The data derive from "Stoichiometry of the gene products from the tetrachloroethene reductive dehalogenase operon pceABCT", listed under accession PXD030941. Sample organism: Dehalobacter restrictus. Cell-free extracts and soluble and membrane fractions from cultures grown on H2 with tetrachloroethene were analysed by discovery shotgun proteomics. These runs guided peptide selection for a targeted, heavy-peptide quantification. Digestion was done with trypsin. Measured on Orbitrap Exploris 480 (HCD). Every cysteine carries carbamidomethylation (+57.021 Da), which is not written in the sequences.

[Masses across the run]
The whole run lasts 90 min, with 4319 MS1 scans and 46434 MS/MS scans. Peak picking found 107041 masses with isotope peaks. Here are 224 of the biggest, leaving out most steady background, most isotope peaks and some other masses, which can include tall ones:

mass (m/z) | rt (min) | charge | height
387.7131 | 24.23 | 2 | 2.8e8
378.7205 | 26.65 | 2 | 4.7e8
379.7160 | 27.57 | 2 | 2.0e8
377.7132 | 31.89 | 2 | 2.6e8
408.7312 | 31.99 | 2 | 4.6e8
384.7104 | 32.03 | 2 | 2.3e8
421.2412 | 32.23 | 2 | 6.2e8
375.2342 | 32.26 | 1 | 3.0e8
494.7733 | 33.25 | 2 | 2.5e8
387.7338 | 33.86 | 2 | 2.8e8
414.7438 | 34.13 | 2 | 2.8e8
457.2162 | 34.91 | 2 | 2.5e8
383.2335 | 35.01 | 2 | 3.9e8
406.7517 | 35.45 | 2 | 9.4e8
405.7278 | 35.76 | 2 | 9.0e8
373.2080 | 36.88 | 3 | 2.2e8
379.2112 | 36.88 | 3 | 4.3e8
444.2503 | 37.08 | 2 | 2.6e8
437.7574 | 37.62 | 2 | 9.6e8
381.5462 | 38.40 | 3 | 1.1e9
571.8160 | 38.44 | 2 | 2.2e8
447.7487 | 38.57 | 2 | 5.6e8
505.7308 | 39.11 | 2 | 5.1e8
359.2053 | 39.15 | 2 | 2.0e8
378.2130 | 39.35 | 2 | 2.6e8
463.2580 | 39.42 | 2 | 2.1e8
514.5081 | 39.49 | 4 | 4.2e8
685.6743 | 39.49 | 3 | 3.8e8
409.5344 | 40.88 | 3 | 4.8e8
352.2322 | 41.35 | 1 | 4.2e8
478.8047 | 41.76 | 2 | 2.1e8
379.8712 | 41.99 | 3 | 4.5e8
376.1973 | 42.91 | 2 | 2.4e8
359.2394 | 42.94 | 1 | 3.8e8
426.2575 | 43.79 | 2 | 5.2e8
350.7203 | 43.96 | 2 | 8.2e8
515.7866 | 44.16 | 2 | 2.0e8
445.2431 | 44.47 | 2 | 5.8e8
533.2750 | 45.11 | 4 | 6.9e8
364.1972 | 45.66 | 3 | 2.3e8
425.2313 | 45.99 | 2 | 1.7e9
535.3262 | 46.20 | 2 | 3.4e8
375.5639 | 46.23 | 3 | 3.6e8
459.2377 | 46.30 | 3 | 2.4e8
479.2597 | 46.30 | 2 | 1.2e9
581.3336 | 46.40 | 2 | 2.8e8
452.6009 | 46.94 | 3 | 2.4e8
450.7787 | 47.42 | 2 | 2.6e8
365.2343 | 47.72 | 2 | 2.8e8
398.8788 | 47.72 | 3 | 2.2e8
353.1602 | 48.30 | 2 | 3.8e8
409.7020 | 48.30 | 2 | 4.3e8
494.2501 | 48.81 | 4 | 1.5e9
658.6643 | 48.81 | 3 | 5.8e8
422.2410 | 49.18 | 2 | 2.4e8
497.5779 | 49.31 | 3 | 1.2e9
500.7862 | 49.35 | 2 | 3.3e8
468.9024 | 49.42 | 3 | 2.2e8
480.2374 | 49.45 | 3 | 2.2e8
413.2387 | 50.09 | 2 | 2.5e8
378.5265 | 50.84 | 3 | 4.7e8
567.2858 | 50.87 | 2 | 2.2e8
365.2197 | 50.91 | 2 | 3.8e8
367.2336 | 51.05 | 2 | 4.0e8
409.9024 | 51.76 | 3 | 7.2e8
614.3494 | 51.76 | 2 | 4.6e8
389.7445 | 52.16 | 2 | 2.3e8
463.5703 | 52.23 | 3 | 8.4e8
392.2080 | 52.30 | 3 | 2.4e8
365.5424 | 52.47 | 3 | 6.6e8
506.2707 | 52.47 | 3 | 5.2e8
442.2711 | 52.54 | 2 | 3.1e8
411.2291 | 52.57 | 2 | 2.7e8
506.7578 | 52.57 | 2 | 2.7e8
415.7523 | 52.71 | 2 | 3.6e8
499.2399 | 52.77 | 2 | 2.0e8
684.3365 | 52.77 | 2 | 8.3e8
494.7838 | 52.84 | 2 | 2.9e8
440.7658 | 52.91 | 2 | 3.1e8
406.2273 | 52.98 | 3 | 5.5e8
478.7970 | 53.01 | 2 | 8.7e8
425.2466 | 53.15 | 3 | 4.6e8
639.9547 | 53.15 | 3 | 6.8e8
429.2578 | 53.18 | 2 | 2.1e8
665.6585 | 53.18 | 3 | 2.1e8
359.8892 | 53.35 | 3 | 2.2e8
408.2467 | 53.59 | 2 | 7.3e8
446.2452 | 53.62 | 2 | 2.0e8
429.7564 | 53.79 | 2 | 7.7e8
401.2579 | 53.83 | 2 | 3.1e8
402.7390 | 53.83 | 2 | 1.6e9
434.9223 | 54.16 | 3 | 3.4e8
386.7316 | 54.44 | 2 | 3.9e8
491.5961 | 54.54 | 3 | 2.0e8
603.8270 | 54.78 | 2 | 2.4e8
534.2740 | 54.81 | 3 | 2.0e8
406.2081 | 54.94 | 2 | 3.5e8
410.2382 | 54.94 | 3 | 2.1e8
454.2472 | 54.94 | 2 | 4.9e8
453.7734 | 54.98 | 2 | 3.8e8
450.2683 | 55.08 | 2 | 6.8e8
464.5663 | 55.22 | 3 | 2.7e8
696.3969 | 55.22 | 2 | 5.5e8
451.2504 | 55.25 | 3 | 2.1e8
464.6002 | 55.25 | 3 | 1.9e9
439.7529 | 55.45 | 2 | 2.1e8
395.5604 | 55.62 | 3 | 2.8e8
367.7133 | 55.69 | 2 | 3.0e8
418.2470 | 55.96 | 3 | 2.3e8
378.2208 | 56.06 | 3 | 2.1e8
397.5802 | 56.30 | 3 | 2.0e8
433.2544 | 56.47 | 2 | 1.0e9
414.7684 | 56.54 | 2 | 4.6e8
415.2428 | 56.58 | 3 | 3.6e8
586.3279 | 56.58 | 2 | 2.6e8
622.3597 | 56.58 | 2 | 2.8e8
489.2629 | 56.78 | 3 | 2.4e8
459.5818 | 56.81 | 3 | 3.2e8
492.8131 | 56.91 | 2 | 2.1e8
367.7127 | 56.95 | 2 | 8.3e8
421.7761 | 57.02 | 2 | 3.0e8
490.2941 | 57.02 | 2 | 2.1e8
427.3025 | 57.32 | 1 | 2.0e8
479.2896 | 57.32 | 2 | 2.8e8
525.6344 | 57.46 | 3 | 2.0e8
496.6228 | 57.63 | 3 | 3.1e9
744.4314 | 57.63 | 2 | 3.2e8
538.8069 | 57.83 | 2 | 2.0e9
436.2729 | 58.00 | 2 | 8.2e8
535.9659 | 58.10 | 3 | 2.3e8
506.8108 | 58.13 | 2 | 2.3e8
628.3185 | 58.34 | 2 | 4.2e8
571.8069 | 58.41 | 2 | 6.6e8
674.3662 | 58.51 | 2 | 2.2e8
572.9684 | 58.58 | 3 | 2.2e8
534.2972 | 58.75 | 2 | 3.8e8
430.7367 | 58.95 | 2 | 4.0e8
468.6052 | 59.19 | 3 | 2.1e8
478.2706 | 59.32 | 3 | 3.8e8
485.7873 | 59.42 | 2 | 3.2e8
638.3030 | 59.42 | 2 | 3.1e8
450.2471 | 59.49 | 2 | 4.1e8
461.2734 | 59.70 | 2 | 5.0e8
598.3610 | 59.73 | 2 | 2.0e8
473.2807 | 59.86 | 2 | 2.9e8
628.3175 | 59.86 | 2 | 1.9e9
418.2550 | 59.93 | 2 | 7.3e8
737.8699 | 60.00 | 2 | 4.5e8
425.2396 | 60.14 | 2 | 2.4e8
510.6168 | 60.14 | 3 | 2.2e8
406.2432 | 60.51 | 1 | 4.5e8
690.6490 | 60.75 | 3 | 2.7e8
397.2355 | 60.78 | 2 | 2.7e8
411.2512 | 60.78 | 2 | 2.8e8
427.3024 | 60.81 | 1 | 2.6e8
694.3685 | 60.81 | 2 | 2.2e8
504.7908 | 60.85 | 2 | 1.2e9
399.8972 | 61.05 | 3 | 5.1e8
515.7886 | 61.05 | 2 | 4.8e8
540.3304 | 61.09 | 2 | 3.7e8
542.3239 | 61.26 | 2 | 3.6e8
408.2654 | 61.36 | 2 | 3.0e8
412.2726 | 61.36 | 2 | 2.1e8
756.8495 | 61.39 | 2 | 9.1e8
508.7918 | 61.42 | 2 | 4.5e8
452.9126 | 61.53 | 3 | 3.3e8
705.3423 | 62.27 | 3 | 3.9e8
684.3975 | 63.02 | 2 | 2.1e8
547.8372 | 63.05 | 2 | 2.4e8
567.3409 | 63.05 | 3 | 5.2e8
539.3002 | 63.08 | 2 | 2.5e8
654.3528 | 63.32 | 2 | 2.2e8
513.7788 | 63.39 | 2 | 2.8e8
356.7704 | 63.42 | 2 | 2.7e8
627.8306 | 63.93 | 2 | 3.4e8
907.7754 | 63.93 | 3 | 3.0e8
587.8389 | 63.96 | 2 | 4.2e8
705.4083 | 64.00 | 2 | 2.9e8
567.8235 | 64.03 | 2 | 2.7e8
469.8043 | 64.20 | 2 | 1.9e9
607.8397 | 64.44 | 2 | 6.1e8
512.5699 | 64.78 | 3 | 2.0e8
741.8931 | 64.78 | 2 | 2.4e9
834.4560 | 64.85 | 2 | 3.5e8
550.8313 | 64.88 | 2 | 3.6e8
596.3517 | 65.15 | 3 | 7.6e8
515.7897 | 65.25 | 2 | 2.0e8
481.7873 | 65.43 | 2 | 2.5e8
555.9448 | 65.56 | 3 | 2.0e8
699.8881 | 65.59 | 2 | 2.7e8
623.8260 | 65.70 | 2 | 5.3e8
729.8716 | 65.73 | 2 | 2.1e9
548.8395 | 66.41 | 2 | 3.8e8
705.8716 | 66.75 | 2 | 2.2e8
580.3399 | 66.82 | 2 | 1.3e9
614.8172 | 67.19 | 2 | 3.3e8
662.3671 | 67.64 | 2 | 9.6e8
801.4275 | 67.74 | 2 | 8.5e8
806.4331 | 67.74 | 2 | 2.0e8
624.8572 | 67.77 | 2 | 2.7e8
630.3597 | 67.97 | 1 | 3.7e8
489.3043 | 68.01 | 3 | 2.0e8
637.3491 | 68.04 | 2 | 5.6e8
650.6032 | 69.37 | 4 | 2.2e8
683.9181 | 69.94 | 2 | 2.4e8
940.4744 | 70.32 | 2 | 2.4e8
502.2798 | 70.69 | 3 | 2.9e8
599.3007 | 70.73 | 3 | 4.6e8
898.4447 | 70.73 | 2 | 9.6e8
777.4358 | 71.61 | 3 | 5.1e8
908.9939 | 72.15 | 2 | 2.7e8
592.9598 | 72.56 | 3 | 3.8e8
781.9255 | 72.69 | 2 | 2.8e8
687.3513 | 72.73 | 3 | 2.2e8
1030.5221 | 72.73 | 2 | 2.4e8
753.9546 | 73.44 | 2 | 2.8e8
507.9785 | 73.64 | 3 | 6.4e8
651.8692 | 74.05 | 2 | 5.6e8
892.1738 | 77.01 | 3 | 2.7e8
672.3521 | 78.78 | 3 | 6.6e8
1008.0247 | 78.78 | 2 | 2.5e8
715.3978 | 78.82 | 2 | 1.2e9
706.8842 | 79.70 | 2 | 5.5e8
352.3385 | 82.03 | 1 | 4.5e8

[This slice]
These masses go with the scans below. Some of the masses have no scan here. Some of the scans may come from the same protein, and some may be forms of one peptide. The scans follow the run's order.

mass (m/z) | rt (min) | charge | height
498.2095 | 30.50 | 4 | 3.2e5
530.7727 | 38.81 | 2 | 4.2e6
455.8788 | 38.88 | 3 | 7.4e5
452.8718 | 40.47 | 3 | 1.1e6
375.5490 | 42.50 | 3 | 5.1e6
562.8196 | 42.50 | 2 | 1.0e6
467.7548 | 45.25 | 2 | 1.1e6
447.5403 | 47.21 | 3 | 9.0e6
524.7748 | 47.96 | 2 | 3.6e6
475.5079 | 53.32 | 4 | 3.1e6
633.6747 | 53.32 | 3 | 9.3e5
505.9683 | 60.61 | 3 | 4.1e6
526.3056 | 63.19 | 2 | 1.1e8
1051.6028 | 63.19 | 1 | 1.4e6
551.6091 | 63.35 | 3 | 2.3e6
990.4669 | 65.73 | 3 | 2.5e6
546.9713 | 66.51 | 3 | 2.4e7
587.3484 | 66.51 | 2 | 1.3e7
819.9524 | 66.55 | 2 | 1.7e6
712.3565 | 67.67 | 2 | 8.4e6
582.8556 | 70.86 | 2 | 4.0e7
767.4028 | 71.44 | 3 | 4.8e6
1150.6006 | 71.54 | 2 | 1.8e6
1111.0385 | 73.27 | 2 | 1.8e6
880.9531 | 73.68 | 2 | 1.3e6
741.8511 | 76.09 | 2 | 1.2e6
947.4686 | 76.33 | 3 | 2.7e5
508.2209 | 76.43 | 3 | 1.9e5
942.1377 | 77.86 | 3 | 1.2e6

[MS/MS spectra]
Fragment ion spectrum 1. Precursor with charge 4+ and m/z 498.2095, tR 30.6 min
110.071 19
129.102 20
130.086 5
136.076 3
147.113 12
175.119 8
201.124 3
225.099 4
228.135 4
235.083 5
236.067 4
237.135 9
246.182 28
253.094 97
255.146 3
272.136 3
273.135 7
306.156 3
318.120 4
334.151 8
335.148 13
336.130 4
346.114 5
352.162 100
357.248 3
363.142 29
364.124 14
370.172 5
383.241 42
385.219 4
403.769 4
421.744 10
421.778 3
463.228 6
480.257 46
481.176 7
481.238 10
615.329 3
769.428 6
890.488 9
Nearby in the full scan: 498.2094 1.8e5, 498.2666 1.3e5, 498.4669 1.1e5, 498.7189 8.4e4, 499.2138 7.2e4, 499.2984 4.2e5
Annotated peaks: no assignments
Call: no peptide assigned

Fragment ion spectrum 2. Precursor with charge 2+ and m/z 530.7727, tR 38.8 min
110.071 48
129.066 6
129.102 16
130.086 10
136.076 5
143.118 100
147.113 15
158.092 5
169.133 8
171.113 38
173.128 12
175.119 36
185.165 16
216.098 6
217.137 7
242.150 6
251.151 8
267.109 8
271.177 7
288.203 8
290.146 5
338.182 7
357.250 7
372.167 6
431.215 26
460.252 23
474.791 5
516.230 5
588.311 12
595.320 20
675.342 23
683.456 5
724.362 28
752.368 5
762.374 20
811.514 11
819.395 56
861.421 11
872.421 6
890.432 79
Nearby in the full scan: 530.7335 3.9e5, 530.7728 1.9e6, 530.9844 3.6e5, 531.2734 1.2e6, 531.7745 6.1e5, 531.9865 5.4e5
Annotated peaks: 129.066 internal AG | 143.118 a2+ | 158.092 y1-NH3+ | 171.113 b2+ | 175.119 y1+ | 216.098 internal SQ | 242.150 b3+ | 290.146 y2+ | 460.252 y4+ | 588.311 y5+ | 675.342 y6+ | 762.374 y7+ | 819.395 y8+ | 872.421 y9-H2O+ | 890.432 y9+
Call: GIAGSSQGIDR
Estimated probability: 0.99
From: Uridylate kinase (pyrH, A0A857DFY6)
Likely interfering peptide: SLHESGYIR/2 at m/z 531.27, with 288.203 y2+ | 338.182 b3+ | 595.320 y5+ | 724.362 y6+ | 861.421 y7+

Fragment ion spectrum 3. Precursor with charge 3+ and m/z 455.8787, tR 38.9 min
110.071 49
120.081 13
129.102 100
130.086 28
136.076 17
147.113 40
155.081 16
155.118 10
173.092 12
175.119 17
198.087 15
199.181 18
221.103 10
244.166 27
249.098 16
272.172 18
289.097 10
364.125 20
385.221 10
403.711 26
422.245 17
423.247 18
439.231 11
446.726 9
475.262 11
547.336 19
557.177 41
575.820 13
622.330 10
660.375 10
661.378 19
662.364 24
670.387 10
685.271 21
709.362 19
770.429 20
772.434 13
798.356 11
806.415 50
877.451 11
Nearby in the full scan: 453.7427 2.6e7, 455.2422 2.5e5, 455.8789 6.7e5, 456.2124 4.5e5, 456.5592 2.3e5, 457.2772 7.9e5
Annotated peaks: 120.081 Imm-F | 129.102 y1-H2O+ | 130.086 y1-NH3+ | 147.113 y1+ | 173.092 a2+ | 289.097 internal AGC | 403.711 y7++ | 439.231 y8++ | 475.262 y4+ | 622.330 y5+ | 709.362 y6+ | 806.415 y7+ | 877.451 y8+
Call: EAAGCAPSFGDRK
Estimated probability: 0.99
From: Delta-aminolevulinic acid dehydratase (hemB, A0A857DNQ7)

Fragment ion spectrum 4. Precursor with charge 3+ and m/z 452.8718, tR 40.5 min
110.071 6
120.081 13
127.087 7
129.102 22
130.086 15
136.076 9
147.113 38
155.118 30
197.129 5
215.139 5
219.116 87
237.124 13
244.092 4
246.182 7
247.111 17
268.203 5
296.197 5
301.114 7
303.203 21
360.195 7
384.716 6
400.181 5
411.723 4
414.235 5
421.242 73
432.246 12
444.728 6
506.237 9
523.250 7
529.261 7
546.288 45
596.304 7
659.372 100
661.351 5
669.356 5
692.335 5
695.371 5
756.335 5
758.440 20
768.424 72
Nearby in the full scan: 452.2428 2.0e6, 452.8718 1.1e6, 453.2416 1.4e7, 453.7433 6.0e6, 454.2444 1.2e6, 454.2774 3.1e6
Annotated peaks: 110.071 Imm-H | 136.076 Imm-Y | 237.124 a2+ | 247.111 b2-H2O+
Call: TYQM(+15.99)DYHNLR
Estimated probability: 0.60
From: Delta-aminolevulinic acid dehydratase (hemB, A0A857DNQ7), if the peptide is right

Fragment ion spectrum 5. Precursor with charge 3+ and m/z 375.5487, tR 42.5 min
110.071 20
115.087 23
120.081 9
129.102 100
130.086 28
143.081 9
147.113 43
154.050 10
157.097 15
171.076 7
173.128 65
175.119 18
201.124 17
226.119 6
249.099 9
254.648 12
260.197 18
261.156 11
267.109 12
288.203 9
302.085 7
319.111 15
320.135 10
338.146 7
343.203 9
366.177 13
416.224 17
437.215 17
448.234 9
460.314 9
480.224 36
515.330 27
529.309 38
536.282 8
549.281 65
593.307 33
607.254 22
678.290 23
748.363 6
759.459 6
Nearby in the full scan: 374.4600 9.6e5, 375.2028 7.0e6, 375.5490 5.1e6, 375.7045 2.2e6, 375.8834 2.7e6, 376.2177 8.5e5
Annotated peaks: 110.071 Imm-H | 129.102 y1-H2O+ | 130.086 y1-NH3+ | 147.113 y1+ | 201.124 a2+ | 260.197 y2+ | 320.135 internal EHA-H2O | 338.146 internal EHA | 366.177 b3+ | 437.215 b4+ | 460.314 y4+ | 536.282 b5+ | 748.363 b7-H2O+ | 759.459 y7+
Call: VEHAVETVIK
Estimated probability: 0.99
From: Delta-aminolevulinic acid dehydratase (hemB, A0A857DNQ7)

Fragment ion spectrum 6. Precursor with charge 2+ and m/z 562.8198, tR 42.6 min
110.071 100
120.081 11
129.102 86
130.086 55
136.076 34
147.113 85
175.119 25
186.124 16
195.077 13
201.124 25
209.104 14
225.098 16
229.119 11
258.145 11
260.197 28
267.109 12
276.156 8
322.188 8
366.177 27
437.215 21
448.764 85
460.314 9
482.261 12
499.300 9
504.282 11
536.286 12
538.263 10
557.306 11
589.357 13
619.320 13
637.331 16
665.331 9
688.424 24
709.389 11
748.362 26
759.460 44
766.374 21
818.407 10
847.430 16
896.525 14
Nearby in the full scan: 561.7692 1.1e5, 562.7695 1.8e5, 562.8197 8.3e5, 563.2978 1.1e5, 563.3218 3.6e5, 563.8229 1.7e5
The same neutral mass as scan 5, in a different charge state and at about the same time. Shared peaks include that scan's b3+, b4+, b5+, y1+, y2+, y4+ and y7+.
Annotated peaks: 110.071 Imm-H | 129.102 y1-H2O+ | 130.086 y1-NH3+ | 147.113 y1+ | 201.124 a2+ | 209.104 internal HA | 229.119 b2+ | 260.197 y2+ | 267.109 internal EH | 366.177 b3+ | 437.215 b4+ | 448.764 y8++ | 460.314 y4+ | 504.282 y9-H2O++ | 536.286 b5+ | 589.357 y5+ | 637.331 a6+ | 665.331 b6+ | 688.424 y6+ | 748.362 b7-H2O+ | 759.460 y7+ | 766.374 b7+ | 847.430 b8-H2O+ | 896.525 y8+
Call: VEHAVETVIK
Estimated probability: 0.99
From: Delta-aminolevulinic acid dehydratase (hemB, A0A857DNQ7)

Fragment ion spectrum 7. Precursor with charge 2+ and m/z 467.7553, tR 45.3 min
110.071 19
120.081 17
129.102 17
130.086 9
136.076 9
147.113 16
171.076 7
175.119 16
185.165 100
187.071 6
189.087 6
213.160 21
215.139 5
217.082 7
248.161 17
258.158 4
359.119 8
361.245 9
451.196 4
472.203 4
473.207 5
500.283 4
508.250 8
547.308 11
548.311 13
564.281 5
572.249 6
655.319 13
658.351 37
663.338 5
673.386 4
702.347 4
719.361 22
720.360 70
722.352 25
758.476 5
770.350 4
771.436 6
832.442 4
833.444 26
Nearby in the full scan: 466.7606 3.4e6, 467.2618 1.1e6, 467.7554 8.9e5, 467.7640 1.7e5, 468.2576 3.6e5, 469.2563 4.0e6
Annotated peaks: 175.119 y1+ | 185.165 a2+ | 213.160 b2+ | 258.158 y2-CH4SO+ | 451.196 y3+ | 500.283 y4-CH4SO+ | 564.281 y4+ | 658.351 y6-CH4SO+ | 722.352 y6+ | 771.436 y7-CH4SO+
Call: VLSAIEM(+15.99)R
Estimated probability: 0.99
From: Uridylate kinase (pyrH, A0A857DFY6)

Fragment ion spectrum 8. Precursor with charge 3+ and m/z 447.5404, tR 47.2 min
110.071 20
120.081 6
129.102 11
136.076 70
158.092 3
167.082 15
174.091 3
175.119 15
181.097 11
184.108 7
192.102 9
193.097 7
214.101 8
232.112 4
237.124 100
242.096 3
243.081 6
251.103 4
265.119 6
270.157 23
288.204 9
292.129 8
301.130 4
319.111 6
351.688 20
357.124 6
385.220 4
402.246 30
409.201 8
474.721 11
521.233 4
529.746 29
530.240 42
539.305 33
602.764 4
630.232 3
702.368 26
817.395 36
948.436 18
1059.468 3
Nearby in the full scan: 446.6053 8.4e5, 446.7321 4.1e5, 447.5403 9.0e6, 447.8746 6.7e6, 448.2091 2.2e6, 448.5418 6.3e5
Annotated peaks: 110.071 Imm-H | 136.076 Imm-Y | 158.092 y1-NH3+ | 175.119 y1+ | 237.124 a2+ | 265.119 b2+ | 270.157 y4++ | 288.204 y2+ | 292.129 internal YQ | 301.130 internal YH | 351.688 y5++ | 385.220 y3-NH3+ | 402.246 y3+ | 409.201 y6++ | 474.721 y7++ | 529.746 y8-H2O++ | 530.240 y8-NH3++ | 539.305 y4+ | 702.368 y5+ | 817.395 y6+ | 948.436 y7+ | 1059.468 y8-NH3+
Call: TYQMDYHNLR
Estimated probability: 0.99
From: Delta-aminolevulinic acid dehydratase (hemB, A0A857DNQ7)

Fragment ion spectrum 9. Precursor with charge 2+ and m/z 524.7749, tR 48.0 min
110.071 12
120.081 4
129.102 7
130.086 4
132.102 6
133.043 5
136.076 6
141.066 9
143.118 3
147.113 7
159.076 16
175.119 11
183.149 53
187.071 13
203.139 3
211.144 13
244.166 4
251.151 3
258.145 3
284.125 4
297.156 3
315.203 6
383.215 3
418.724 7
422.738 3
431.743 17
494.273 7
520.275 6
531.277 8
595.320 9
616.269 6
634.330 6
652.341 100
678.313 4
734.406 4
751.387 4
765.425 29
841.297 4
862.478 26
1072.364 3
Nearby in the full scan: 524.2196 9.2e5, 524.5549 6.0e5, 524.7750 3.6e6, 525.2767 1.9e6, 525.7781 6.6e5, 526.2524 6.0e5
Annotated peaks: 136.076 Imm-Y | 159.076 a2+ | 175.119 y1+ | 183.149 internal PI-CO | 187.071 b2+ | 211.144 internal PI | 284.125 b3+ | 383.215 y7++ | 422.738 y8-H2O++ | 431.743 y8++ | 494.273 y4+ | 595.320 y5+ | 634.330 y6-H2O+ | 652.341 y6+ | 765.425 y7+ | 862.478 y8+
Call: GEPIGTYVGR
Estimated probability: 0.99
From: Uridylate kinase (pyrH, A0A857DFY6)

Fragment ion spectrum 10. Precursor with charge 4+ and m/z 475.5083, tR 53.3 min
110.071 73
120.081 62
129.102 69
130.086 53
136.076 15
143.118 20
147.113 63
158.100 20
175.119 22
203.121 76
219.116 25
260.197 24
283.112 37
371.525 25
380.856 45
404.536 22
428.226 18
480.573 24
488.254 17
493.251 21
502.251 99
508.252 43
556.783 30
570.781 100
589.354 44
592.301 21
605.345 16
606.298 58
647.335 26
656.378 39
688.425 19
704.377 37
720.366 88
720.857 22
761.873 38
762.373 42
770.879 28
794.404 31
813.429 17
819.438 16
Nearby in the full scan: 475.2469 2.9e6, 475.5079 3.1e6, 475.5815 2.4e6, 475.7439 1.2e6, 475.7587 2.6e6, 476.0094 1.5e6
Compared with scan 6, the neutral mass is about 774.38 Da heavier. The peaks in common include scan 6's y1+, y2+, y5+ and y6+.
Annotated peaks: 110.071 Imm-H | 129.102 y1-H2O+ | 130.086 y1-NH3+ | 136.076 Imm-Y | 147.113 y1+ | 260.197 y2+ | 380.856 b9+++ | 404.536 b10+++ | 480.573 b12+++ | 493.251 b8-H2O++ | 502.251 b8++ | 570.781 b9++ | 589.354 y5+ | 606.298 b10++ | 688.425 y6+ | 761.873 b13-H2O++ | 762.373 b13-H2O++ isotope | 770.879 b13++
Call: RYSPDRVEHAVETVIK
Estimated probability: 0.99
From: Delta-aminolevulinic acid dehydratase (hemB, A0A857DNQ7)

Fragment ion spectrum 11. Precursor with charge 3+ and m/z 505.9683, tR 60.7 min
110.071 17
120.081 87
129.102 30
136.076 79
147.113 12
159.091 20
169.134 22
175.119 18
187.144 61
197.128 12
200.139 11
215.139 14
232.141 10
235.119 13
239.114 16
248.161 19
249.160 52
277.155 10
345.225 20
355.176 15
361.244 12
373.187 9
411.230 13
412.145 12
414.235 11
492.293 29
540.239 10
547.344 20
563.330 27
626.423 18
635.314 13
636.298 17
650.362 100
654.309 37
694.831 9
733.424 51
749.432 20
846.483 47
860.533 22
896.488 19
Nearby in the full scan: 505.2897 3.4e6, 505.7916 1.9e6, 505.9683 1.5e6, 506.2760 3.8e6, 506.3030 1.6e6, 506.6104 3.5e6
Annotated peaks: no assignments
Call: no reliable match

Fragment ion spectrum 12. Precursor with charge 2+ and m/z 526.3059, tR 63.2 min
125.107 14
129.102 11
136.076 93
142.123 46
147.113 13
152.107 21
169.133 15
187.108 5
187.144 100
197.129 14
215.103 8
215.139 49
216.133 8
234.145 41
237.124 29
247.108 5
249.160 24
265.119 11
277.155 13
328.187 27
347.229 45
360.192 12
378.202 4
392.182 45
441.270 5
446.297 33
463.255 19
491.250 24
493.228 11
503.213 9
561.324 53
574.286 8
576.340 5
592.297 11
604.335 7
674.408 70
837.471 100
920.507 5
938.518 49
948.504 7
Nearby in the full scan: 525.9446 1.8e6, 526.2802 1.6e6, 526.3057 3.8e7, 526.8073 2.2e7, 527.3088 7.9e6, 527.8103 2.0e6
Annotated peaks: 129.102 y1-H2O+ | 136.076 Imm-Y | 147.113 y1+ | 187.108 internal DV-CO | 187.144 a2+ | 197.129 b2-H2O+ | 215.103 internal DV | 215.139 b2+ | 216.133 y2-H2O+ | 234.145 y2+ | 237.124 internal TY-CO | 247.108 internal TY-H2O | 249.160 internal YL-CO | 265.119 internal TY | 277.155 internal YL | 328.187 internal LDV | 347.229 y3+ | 360.192 b3-H2O+ | 378.202 b3+ | 392.182 internal YLD | 441.270 internal LDVL | 446.297 y4+ | 491.250 internal YLDV | 493.228 internal TYLD | 561.324 y5+ | 674.408 y6+ | 837.471 y7+ | 920.507 y8-H2O+ | 938.518 y8+
Call: LTYLDVLSK
Estimated probability: 0.99
From: Uridylate kinase (pyrH, A0A857DFY6)

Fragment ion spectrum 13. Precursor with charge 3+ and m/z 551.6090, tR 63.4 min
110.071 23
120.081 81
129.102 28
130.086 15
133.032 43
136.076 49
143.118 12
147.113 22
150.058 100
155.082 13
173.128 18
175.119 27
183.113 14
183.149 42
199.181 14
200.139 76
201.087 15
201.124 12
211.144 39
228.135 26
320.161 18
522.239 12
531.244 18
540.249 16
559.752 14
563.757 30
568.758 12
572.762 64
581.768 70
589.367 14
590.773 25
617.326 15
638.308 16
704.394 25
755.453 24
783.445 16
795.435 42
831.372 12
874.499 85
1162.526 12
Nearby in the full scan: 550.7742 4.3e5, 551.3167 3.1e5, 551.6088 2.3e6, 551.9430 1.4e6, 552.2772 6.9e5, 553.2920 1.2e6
Annotated peaks: 110.071 Imm-H | 120.081 Imm-F | 150.058 y1+ | 201.087 b2+ | 531.244 b9-H2O++ | 540.249 b9++ | 581.768 b10-H2O++ | 590.773 b10++ | 638.308 b11-H2O++ | 831.372 b7+ | 1162.526 b10-H2O+
Call: EALDQHHFTTLPIM
Estimated probability: 0.85
From: Delta-aminolevulinic acid dehydratase (hemB, A0A857DNQ7)

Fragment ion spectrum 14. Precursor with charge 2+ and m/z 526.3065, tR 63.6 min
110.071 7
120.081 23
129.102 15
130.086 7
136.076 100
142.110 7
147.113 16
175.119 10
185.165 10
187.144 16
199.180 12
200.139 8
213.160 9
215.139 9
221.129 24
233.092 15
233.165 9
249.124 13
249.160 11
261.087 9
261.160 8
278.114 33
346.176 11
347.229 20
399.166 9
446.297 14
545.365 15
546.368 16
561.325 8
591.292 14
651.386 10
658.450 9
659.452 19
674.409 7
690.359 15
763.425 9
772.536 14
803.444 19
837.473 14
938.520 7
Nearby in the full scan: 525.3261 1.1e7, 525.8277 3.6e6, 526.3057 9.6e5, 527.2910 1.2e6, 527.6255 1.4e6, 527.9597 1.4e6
Same precursor as scan 12 and at about the same time. The peaks in common include that scan's b2+, y1+, y3+, y4+, y5+, y6+, y7+ and y8+.
Annotated peaks: 129.102 y1-H2O+ | 130.086 y1-NH3+ | 136.076 Imm-Y | 147.113 y1+ | 187.144 a2+ | 215.139 b2+ | 347.229 y3+ | 446.297 y4+ | 561.325 y5+ | 674.409 y6+ | 837.473 y7+ | 938.520 y8+
Call: LTYLDVLSK
Estimated probability: 0.99
From: Uridylate kinase (pyrH, A0A857DFY6)

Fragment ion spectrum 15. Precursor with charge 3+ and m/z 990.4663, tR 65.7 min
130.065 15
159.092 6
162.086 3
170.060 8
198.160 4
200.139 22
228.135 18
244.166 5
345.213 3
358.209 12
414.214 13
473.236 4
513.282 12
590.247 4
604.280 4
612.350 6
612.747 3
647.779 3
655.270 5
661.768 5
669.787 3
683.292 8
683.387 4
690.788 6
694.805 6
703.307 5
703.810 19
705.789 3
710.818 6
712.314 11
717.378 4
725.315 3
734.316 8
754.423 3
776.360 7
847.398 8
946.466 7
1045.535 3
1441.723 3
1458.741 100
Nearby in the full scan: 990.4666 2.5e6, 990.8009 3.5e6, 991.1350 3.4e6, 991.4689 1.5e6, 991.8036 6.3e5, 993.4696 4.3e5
Annotated peaks: no assignments
Call: no confident match

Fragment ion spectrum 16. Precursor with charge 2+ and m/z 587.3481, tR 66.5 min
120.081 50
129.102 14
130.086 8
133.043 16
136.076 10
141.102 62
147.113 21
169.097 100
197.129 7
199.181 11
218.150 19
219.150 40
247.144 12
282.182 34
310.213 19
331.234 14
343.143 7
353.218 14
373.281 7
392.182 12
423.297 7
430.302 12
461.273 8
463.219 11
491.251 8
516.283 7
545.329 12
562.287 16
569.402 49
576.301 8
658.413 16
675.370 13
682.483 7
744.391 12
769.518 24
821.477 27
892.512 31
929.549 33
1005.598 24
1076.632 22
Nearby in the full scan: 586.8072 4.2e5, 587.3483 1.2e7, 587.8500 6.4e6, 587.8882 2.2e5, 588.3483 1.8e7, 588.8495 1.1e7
Annotated peaks: 129.102 y1-H2O+ | 130.086 y1-NH3+ | 136.076 Imm-Y | 141.102 a2+ | 147.113 y1+ | 169.097 b2+ | 218.150 y2+ | 282.182 b3+ | 331.234 y3+ | 353.218 b4+ | 392.182 internal YLD | 430.302 y4+ | 461.273 internal LAYL | 463.219 internal AYLD | 491.251 internal YLDV | 516.283 b5+ | 545.329 y5+ | 658.413 y6+ | 744.391 b7+ | 821.477 y7+ | 892.512 y8+ | 1005.598 y9+ | 1076.632 y10+
Call: PALAYLDVIAK
Estimated probability: 0.99
From: Delta-aminolevulinic acid dehydratase (hemB, A0A857DNQ7)

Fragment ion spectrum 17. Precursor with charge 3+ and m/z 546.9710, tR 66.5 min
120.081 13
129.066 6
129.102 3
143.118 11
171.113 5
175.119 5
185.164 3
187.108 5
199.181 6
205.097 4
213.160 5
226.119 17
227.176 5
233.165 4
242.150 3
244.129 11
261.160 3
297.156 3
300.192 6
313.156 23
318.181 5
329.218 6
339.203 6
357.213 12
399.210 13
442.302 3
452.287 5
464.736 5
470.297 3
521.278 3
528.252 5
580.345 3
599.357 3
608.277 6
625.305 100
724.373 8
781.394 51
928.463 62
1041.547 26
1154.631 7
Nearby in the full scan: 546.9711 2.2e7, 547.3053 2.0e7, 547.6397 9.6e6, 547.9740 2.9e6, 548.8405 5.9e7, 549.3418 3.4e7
Annotated peaks: 120.081 Imm-F | 129.066 b2+ | 143.118 internal GI-CO | 171.113 internal GI | 175.119 y1+ | 185.164 internal VL-CO | 187.108 internal SV | 199.181 internal LL-CO | 205.097 internal FG | 213.160 internal VL | 226.119 internal GSV-H2O | 227.176 internal LL | 233.165 internal LF-CO | 242.150 b3+ | 244.129 internal GSV | 261.160 internal LF | 300.192 internal SVL | 313.156 y5++ | 318.181 internal LFG | 357.213 internal IGSV | 399.210 y3+ | 464.736 y8++ | 521.278 y9++ | 528.252 y4+ | 580.345 b7-H2O+ | 608.277 y5-NH3+ | 625.305 y5+ | 724.373 y6+ | 781.394 y7+ | 928.463 y8+ | 1041.547 y9+ | 1154.631 y10+
Call: AGIGSVLLFGVPEHSR
Estimated probability: 0.99
From: Delta-aminolevulinic acid dehydratase (hemB, A0A857DNQ7)

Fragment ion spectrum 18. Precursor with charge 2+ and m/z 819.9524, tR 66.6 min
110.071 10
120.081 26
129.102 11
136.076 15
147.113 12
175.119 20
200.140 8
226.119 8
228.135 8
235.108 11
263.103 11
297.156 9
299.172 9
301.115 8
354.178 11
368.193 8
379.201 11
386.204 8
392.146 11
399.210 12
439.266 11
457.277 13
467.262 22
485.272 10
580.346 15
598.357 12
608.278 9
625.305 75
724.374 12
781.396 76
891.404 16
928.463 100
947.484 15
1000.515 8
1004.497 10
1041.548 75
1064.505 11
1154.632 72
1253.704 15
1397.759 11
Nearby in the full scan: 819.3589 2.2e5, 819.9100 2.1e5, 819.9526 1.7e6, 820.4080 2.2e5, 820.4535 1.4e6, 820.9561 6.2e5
The same neutral mass as scan 17, in a different charge state and at about the same time. Recurring here: that scan's y1+, y3+, y5+, y6+, y7+, y8+, y9+ and y10+.
Annotated peaks: 110.071 Imm-H | 120.081 Imm-F | 175.119 y1+ | 228.135 internal GIG | 299.172 b4+ | 368.193 b5-H2O+ | 386.204 b5+ | 399.210 y3+ | 457.277 a6+ | 467.262 b6-H2O+ | 485.272 b6+ | 580.346 b7-H2O+ | 598.357 b7+ | 608.278 y5-NH3+ | 625.305 y5+ | 724.374 y6+ | 781.396 y7+ | 928.463 y8+ | 1041.548 y9+ | 1154.632 y10+ | 1253.704 y11+ | 1397.759 y13+
Call: AGIGSVLLFGVPEHSR
Estimated probability: 0.99
From: Delta-aminolevulinic acid dehydratase (hemB, A0A857DNQ7)

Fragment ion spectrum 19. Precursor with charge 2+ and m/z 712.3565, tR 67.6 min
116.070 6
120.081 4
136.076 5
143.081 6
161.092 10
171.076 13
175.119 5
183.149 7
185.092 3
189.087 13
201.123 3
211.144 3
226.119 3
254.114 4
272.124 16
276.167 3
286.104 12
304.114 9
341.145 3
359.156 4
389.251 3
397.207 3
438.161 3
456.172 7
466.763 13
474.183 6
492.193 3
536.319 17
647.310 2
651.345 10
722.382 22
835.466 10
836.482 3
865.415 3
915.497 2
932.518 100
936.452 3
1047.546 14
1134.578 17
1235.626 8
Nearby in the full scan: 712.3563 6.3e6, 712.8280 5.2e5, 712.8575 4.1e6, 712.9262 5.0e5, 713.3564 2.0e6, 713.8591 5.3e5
Annotated peaks: 120.081 Imm-F | 161.092 a2+ | 171.076 b2-H2O+ | 175.119 y1+ | 183.149 internal PI-CO | 189.087 b2+ | 211.144 internal PI | 272.124 b3-H2O+ | 276.167 y2+ | 286.104 internal TSD-H2O | 304.114 internal TSD | 359.156 b4-H2O+ | 389.251 y3+ | 397.207 internal DPIA | 466.763 y8++ | 474.183 b5-H2O+ | 492.193 b5+ | 536.319 y4+ | 651.345 y5+ | 722.382 y6+ | 835.466 y7+ | 915.497 y8-NH3+ | 932.518 y8+ | 1047.546 y9+ | 1134.578 y10+ | 1235.626 y11+
Call: STTSDPIADFLTR
Estimated probability: 0.99
From: Small ribosomal subunit protein uS8 (rpsH, A0A857DFI3)

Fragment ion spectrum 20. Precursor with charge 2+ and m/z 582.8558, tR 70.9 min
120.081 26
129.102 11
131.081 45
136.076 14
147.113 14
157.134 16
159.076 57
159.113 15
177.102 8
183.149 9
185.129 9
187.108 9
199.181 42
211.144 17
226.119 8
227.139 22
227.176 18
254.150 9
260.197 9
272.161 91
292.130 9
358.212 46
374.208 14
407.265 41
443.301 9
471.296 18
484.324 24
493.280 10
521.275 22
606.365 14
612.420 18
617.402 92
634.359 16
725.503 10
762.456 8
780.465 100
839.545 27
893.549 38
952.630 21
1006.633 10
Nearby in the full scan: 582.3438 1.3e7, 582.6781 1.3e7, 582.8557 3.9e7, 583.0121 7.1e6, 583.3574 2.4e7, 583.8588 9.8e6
Annotated peaks: 120.081 Imm-F | 129.102 y1-H2O+ | 131.081 a2+ | 136.076 Imm-Y | 147.113 y1+ | 157.134 internal AL-CO | 159.076 b2+ | 183.149 internal PI-CO | 185.129 internal AL | 199.181 internal LI-CO | 211.144 internal PI | 227.176 internal LI | 254.150 b3-H2O+ | 260.197 y2+ | 272.161 b3+ | 358.212 internal PIF | 374.208 internal IYP | 407.265 y3+ | 471.296 internal PIFI | 521.275 internal YPIF | 617.402 y5+ | 780.465 y6+ | 893.549 y7+ | 1006.633 y8+
Call: SALIYPIFIK
Estimated probability: 0.99
From: Delta-aminolevulinic acid dehydratase (hemB, A0A857DNQ7)
Likely interfering peptide: VSGFMGTLLNIKPVIR/3 at m/z 582.34, with 187.108 b2+ | 484.324 y4+ | 612.420 y5+ | 725.503 y6+ | 839.545 y7+ | 952.630 y8+

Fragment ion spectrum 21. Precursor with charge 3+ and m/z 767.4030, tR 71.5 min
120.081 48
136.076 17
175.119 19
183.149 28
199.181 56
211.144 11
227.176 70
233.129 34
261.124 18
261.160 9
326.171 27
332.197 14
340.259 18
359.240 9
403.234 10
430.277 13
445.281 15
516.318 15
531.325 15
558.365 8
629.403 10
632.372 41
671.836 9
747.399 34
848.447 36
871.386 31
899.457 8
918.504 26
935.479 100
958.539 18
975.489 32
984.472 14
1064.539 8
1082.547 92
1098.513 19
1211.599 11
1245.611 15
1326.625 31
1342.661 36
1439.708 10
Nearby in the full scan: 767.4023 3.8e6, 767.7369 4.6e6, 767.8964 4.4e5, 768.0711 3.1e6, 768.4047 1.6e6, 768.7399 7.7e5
Annotated peaks: 120.081 Imm-F | 136.076 Imm-Y | 175.119 y1+ | 199.181 a2+ | 227.176 b2+ | 233.129 internal PY-CO | 261.124 internal PY | 261.160 internal IF | 332.197 internal IFA | 340.259 b3+ | 359.240 y3+ | 403.234 internal IFAA | 430.277 y4+ | 445.281 internal IIFA | 531.325 y5+ | 558.365 b5+ | 629.403 b6+ | 632.372 y6+ | 671.836 y12++ | 747.399 y7+ | 848.447 y8+ | 935.479 y9+ | 958.539 b10+ | 1064.539 y10-H2O+ | 1082.547 y10+ | 1245.611 y11+ | 1342.661 y12+
Call: IIIFAAGTGNPYFSTDTTAALR
Estimated probability: 0.99
From: Uridylate kinase (pyrH, A0A857DFY6)

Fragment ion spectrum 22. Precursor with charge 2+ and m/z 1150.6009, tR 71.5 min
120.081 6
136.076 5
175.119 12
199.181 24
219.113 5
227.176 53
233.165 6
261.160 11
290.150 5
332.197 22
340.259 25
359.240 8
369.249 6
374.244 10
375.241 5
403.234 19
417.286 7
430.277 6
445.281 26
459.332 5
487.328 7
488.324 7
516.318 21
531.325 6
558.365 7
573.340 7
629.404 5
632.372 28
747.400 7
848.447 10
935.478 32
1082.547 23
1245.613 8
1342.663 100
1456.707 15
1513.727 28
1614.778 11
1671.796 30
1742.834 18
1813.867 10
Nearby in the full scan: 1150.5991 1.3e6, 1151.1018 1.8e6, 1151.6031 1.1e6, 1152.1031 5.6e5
Same neutral mass as scan 21, in a different charge state and at about the same time. Shared peaks include that scan's y5+, y6+, y7+, y8+, y9+, y10+, y11+ and y12+.
Annotated peaks: 120.081 Imm-F | 136.076 Imm-Y | 175.119 y1+ | 199.181 a2+ | 219.113 internal FA | 227.176 b2+ | 233.165 internal IF-CO | 261.160 internal IF | 290.150 internal FAA | 332.197 internal IFA | 340.259 b3+ | 359.240 y3+ | 374.244 internal IIF | 403.234 internal IFAA | 430.277 y4+ | 445.281 internal IIFA | 459.332 a4+ | 487.328 b4+ | 531.325 y5+ | 558.365 b5+ | 629.404 b6+ | 632.372 y6+ | 747.400 y7+ | 848.447 y8+ | 935.478 y9+ | 1082.547 y10+ | 1245.613 y11+ | 1342.663 y12+ | 1456.707 y13+ | 1513.727 y14+ | 1614.778 y15+ | 1671.796 y16+ | 1742.834 y17+ | 1813.867 y18+
Call: IIIFAAGTGNPYFSTDTTAALR
Estimated probability: 0.99
From: Uridylate kinase (pyrH, A0A857DFY6)

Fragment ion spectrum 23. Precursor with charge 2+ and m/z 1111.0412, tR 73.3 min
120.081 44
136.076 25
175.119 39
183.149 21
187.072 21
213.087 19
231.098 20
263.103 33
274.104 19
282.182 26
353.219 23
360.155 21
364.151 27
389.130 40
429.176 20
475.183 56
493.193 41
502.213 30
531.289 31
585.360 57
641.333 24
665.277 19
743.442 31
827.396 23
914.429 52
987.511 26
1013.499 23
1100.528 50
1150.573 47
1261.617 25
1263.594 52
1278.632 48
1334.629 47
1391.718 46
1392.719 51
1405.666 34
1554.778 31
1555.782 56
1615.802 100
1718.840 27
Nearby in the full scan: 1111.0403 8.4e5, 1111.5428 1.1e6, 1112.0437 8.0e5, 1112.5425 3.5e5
Annotated peaks: 120.081 Imm-F | 136.076 Imm-Y | 187.072 internal GE | 213.087 b2-H2O+ | 231.098 b2+ | 263.103 internal FD | 274.104 internal SGE | 282.182 internal PLA | 353.219 internal PLAA | 360.155 b3-H2O+ | 364.151 internal TFD | 475.183 b4-H2O+ | 493.193 b4+ | 641.333 y5+ | 827.396 y7+ | 914.429 y8+ | 1013.499 y9+ | 1100.528 y10+ | 1263.594 y11+ | 1334.629 y12+ | 1405.666 y13+ | 1615.802 y15+
Call: ETFDLPLAAYSVSGEYSMIK
Estimated probability: 0.99
From: Delta-aminolevulinic acid dehydratase (hemB, A0A857DNQ7)

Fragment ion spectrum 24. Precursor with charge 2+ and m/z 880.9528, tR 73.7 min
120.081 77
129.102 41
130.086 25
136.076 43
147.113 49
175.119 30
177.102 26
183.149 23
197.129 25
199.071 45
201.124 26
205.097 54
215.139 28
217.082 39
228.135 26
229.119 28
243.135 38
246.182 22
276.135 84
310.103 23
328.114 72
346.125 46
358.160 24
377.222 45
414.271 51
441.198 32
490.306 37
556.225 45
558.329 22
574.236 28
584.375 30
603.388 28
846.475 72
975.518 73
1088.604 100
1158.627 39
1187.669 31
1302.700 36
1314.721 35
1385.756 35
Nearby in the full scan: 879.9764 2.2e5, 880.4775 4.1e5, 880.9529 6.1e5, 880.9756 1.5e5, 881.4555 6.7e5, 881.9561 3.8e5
Annotated peaks: 129.102 y1-H2O+ | 130.086 y1-NH3+ | 147.113 y1+ | 199.071 b2-H2O+ | 201.124 internal LD-CO | 215.139 internal EL-CO | 217.082 b2+ | 229.119 internal LD | 243.135 internal EL | 246.182 y2+ | 328.114 b3-H2O+ | 346.125 b3+ | 358.160 internal ELD | 377.222 y3+ | 441.198 b4-H2O+ | 490.306 y4+ | 556.225 b5-H2O+ | 574.236 b5+ | 603.388 y5+ | 846.475 y8+ | 975.518 y9+ | 1088.604 y10+ | 1187.669 y11+ | 1302.700 y12+
Call: ESELDVLEGADILMVK
Estimated probability: 0.99
From: Delta-aminolevulinic acid dehydratase (hemB, A0A857DNQ7)

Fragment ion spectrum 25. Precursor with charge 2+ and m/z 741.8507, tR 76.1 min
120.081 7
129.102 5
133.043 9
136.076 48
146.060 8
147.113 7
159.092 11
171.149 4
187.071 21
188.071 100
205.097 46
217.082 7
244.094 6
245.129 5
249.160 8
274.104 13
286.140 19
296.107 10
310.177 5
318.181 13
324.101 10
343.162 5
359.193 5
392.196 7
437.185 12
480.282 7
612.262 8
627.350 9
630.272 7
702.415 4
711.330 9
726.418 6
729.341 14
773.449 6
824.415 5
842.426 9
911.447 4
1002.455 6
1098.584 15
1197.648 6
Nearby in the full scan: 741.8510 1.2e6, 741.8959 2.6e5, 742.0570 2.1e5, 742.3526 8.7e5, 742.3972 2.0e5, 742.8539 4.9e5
Annotated peaks: 133.043 Imm-C(cam) | 136.076 Imm-Y | 159.092 Imm-W | 205.097 y1+ | 217.082 b2+ | 244.094 internal GGE | 274.104 b3+ | 286.140 internal GEV | 318.181 y2+ | 343.162 internal GGEV | 437.185 internal ICY | 612.262 b7-H2O+ | 630.272 b7+ | 711.330 b8-H2O+ | 729.341 b8+ | 824.415 b9-H2O+ | 842.426 b9+ | 1002.455 b10+
Call: SEGLGGEVICYIW
Estimated probability: 0.99
From: Small ribosomal subunit protein uS8 (rpsH, A0A857DFI3)

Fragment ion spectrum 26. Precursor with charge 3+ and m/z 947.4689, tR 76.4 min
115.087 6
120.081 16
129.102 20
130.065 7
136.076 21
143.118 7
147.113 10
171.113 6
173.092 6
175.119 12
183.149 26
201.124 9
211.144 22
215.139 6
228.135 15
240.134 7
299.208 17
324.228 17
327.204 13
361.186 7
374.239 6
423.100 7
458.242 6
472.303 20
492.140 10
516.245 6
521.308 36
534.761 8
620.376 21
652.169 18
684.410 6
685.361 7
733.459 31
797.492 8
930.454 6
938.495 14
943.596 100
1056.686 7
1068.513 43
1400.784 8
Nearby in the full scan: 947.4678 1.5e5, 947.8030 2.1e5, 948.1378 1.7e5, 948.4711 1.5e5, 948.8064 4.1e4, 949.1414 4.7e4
Annotated peaks: 120.081 Imm-F | 129.102 y1-H2O+ | 143.118 a2+ | 147.113 y1+ | 171.113 b2+ | 173.092 internal TA | 183.149 internal IP-CO | 201.124 internal SL | 211.144 internal IP | 228.135 b3+ | 299.208 a4+ | 324.228 internal IPI | 327.204 b4+ | 361.186 internal VFN | 374.239 y3+ | 423.100 internal CM(+15.99)D | 458.242 b5+ | 472.303 y8++ | 492.140 internal M(+15.99)DND | 521.308 y4+ | 620.376 y5+ | 684.410 internal PIIVFN | 733.459 y6+ | 943.596 y8+ | 1056.686 y9+ | 1400.784 y12+
Call: GLGVMDSTATSLCM(+15.99)DNDIPIIVFNLK
Estimated probability: 0.85
Close rivals: GLGVM(+15.99)DSTATSLCMDNDIPIIVFNLK (0.05)
Localization is not certain.
From: Uridylate kinase (pyrH, A0A857DFY6)

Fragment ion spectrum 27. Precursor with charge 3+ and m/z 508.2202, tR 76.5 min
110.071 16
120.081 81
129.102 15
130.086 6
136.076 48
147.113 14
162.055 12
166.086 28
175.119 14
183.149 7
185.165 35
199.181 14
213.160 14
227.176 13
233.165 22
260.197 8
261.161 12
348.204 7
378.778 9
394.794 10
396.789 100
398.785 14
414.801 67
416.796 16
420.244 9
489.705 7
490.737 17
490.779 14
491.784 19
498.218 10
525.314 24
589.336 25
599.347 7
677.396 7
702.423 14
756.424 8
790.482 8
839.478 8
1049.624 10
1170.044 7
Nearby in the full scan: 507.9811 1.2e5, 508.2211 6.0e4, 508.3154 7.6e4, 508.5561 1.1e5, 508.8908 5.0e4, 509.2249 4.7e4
Annotated peaks: no assignments
Call: unassigned

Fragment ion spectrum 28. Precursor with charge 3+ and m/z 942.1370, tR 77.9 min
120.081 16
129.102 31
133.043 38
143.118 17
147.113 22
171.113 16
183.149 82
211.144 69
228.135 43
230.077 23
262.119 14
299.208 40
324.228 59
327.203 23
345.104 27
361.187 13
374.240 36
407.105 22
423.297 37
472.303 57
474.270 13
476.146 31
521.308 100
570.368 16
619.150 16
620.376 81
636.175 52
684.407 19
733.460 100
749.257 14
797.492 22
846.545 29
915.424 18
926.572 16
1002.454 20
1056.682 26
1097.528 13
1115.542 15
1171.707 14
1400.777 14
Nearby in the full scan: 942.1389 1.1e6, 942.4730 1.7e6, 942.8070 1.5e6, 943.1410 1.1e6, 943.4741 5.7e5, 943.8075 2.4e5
Against scan 26, this peptide measures about 16.00 Da lighter. The peaks in common include scan 26's y1+, y3+, y4+, y5+, y6+, y8++, y9+ and y12+.
Annotated peaks: 120.081 Imm-F | 129.102 y1-H2O+ | 133.043 Imm-C(cam) | 143.118 a2+ | 147.113 y1+ | 171.113 b2+ | 183.149 internal IP-CO | 211.144 internal IP | 228.135 b3+ | 230.077 internal DN | 262.119 internal FN | 299.208 a4+ | 324.228 internal IPI | 327.203 b4+ | 345.104 internal DND | 361.187 internal VFN | 374.240 y3+ | 407.105 internal CMD | 423.297 internal PIIV | 472.303 y8++ | 474.270 internal IVFN | 476.146 internal MDND | 521.308 y4+ | 570.368 internal PIIVF | 620.376 y5+ | 684.407 internal PIIVFN | 733.460 y6+ | 846.545 y7+ | 915.424 b10-H2O+ | 926.572 y8-NH3+ | 1002.454 b11-H2O+ | 1056.682 y9+ | 1115.542 b12-H2O+ | 1171.707 y10+ | 1400.777 y12+
Call: GLGVMDSTATSLCMDNDIPIIVFNLK
Estimated probability: 0.99
From: Uridylate kinase (pyrH, A0A857DFY6)

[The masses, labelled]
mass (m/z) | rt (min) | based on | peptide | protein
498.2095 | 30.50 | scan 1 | unknown | -
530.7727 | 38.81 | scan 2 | GIAGSSQGIDR | pyrH
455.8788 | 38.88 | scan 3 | EAAGCAPSFGDRK | hemB
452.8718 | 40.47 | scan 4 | TYQM(+15.99)DYHNLR (uncertain) | hemB, if the peptide is right
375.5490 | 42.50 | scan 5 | VEHAVETVIK | hemB
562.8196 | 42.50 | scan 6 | VEHAVETVIK | hemB
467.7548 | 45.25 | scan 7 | VLSAIEM(+15.99)R | pyrH
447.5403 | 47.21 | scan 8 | TYQMDYHNLR | hemB
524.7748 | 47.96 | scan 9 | GEPIGTYVGR | pyrH
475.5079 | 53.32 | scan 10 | RYSPDRVEHAVETVIK | hemB
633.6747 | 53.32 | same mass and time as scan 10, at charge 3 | RYSPDRVEHAVETVIK | hemB
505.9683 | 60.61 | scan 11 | unknown | -
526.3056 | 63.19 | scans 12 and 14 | LTYLDVLSK | pyrH
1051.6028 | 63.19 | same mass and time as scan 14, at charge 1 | LTYLDVLSK | pyrH
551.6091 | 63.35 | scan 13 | EALDQHHFTTLPIM | hemB
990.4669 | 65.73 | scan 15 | unknown | -
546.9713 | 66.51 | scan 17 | AGIGSVLLFGVPEHSR | hemB
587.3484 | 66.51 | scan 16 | PALAYLDVIAK | hemB
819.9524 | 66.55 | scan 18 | AGIGSVLLFGVPEHSR | hemB
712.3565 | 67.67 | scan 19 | STTSDPIADFLTR | rpsH
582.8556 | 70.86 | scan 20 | SALIYPIFIK | hemB
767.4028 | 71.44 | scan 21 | IIIFAAGTGNPYFSTDTTAALR | pyrH
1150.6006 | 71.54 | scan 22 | IIIFAAGTGNPYFSTDTTAALR | pyrH
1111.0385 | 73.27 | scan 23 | ETFDLPLAAYSVSGEYSMIK | hemB
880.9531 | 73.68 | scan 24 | ESELDVLEGADILMVK | hemB
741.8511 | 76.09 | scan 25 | SEGLGGEVICYIW | rpsH
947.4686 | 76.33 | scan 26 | GLGVMDSTATSLCM(+15.99)DNDIPIIVFNLK (site uncertain) | pyrH
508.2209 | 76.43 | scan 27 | unknown | -
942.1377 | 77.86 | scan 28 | GLGVMDSTATSLCMDNDIPIIVFNLK | pyrH

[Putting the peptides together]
- Scans 2, 7, 9, 12, 14, 21, 22, 26 and 28: 6 peptides of Uridylate kinase (pyrH, A0A857DFY6). These scans cover residues 60-70, 101-108, 128-149, 184-218 and 229-238 of its 238 residues.
- Scans 3, 5, 6, 8, 10, 13, 16, 17, 18, 20, 23 and 24: 10 peptides of Delta-aminolevulinic acid dehydratase (hemB, A0A857DNQ7). These scans cover residues 27-36, 53-84, 177-190, 206-228, 233-259 and 262-281 of its 328 residues. Scan 4 may belong here too.
- Scans 19 and 25: 2 peptides of Small ribosomal subunit protein uS8 (rpsH, A0A857DFI3). These scans cover residues 2-14 and 121-133 of its 133 residues.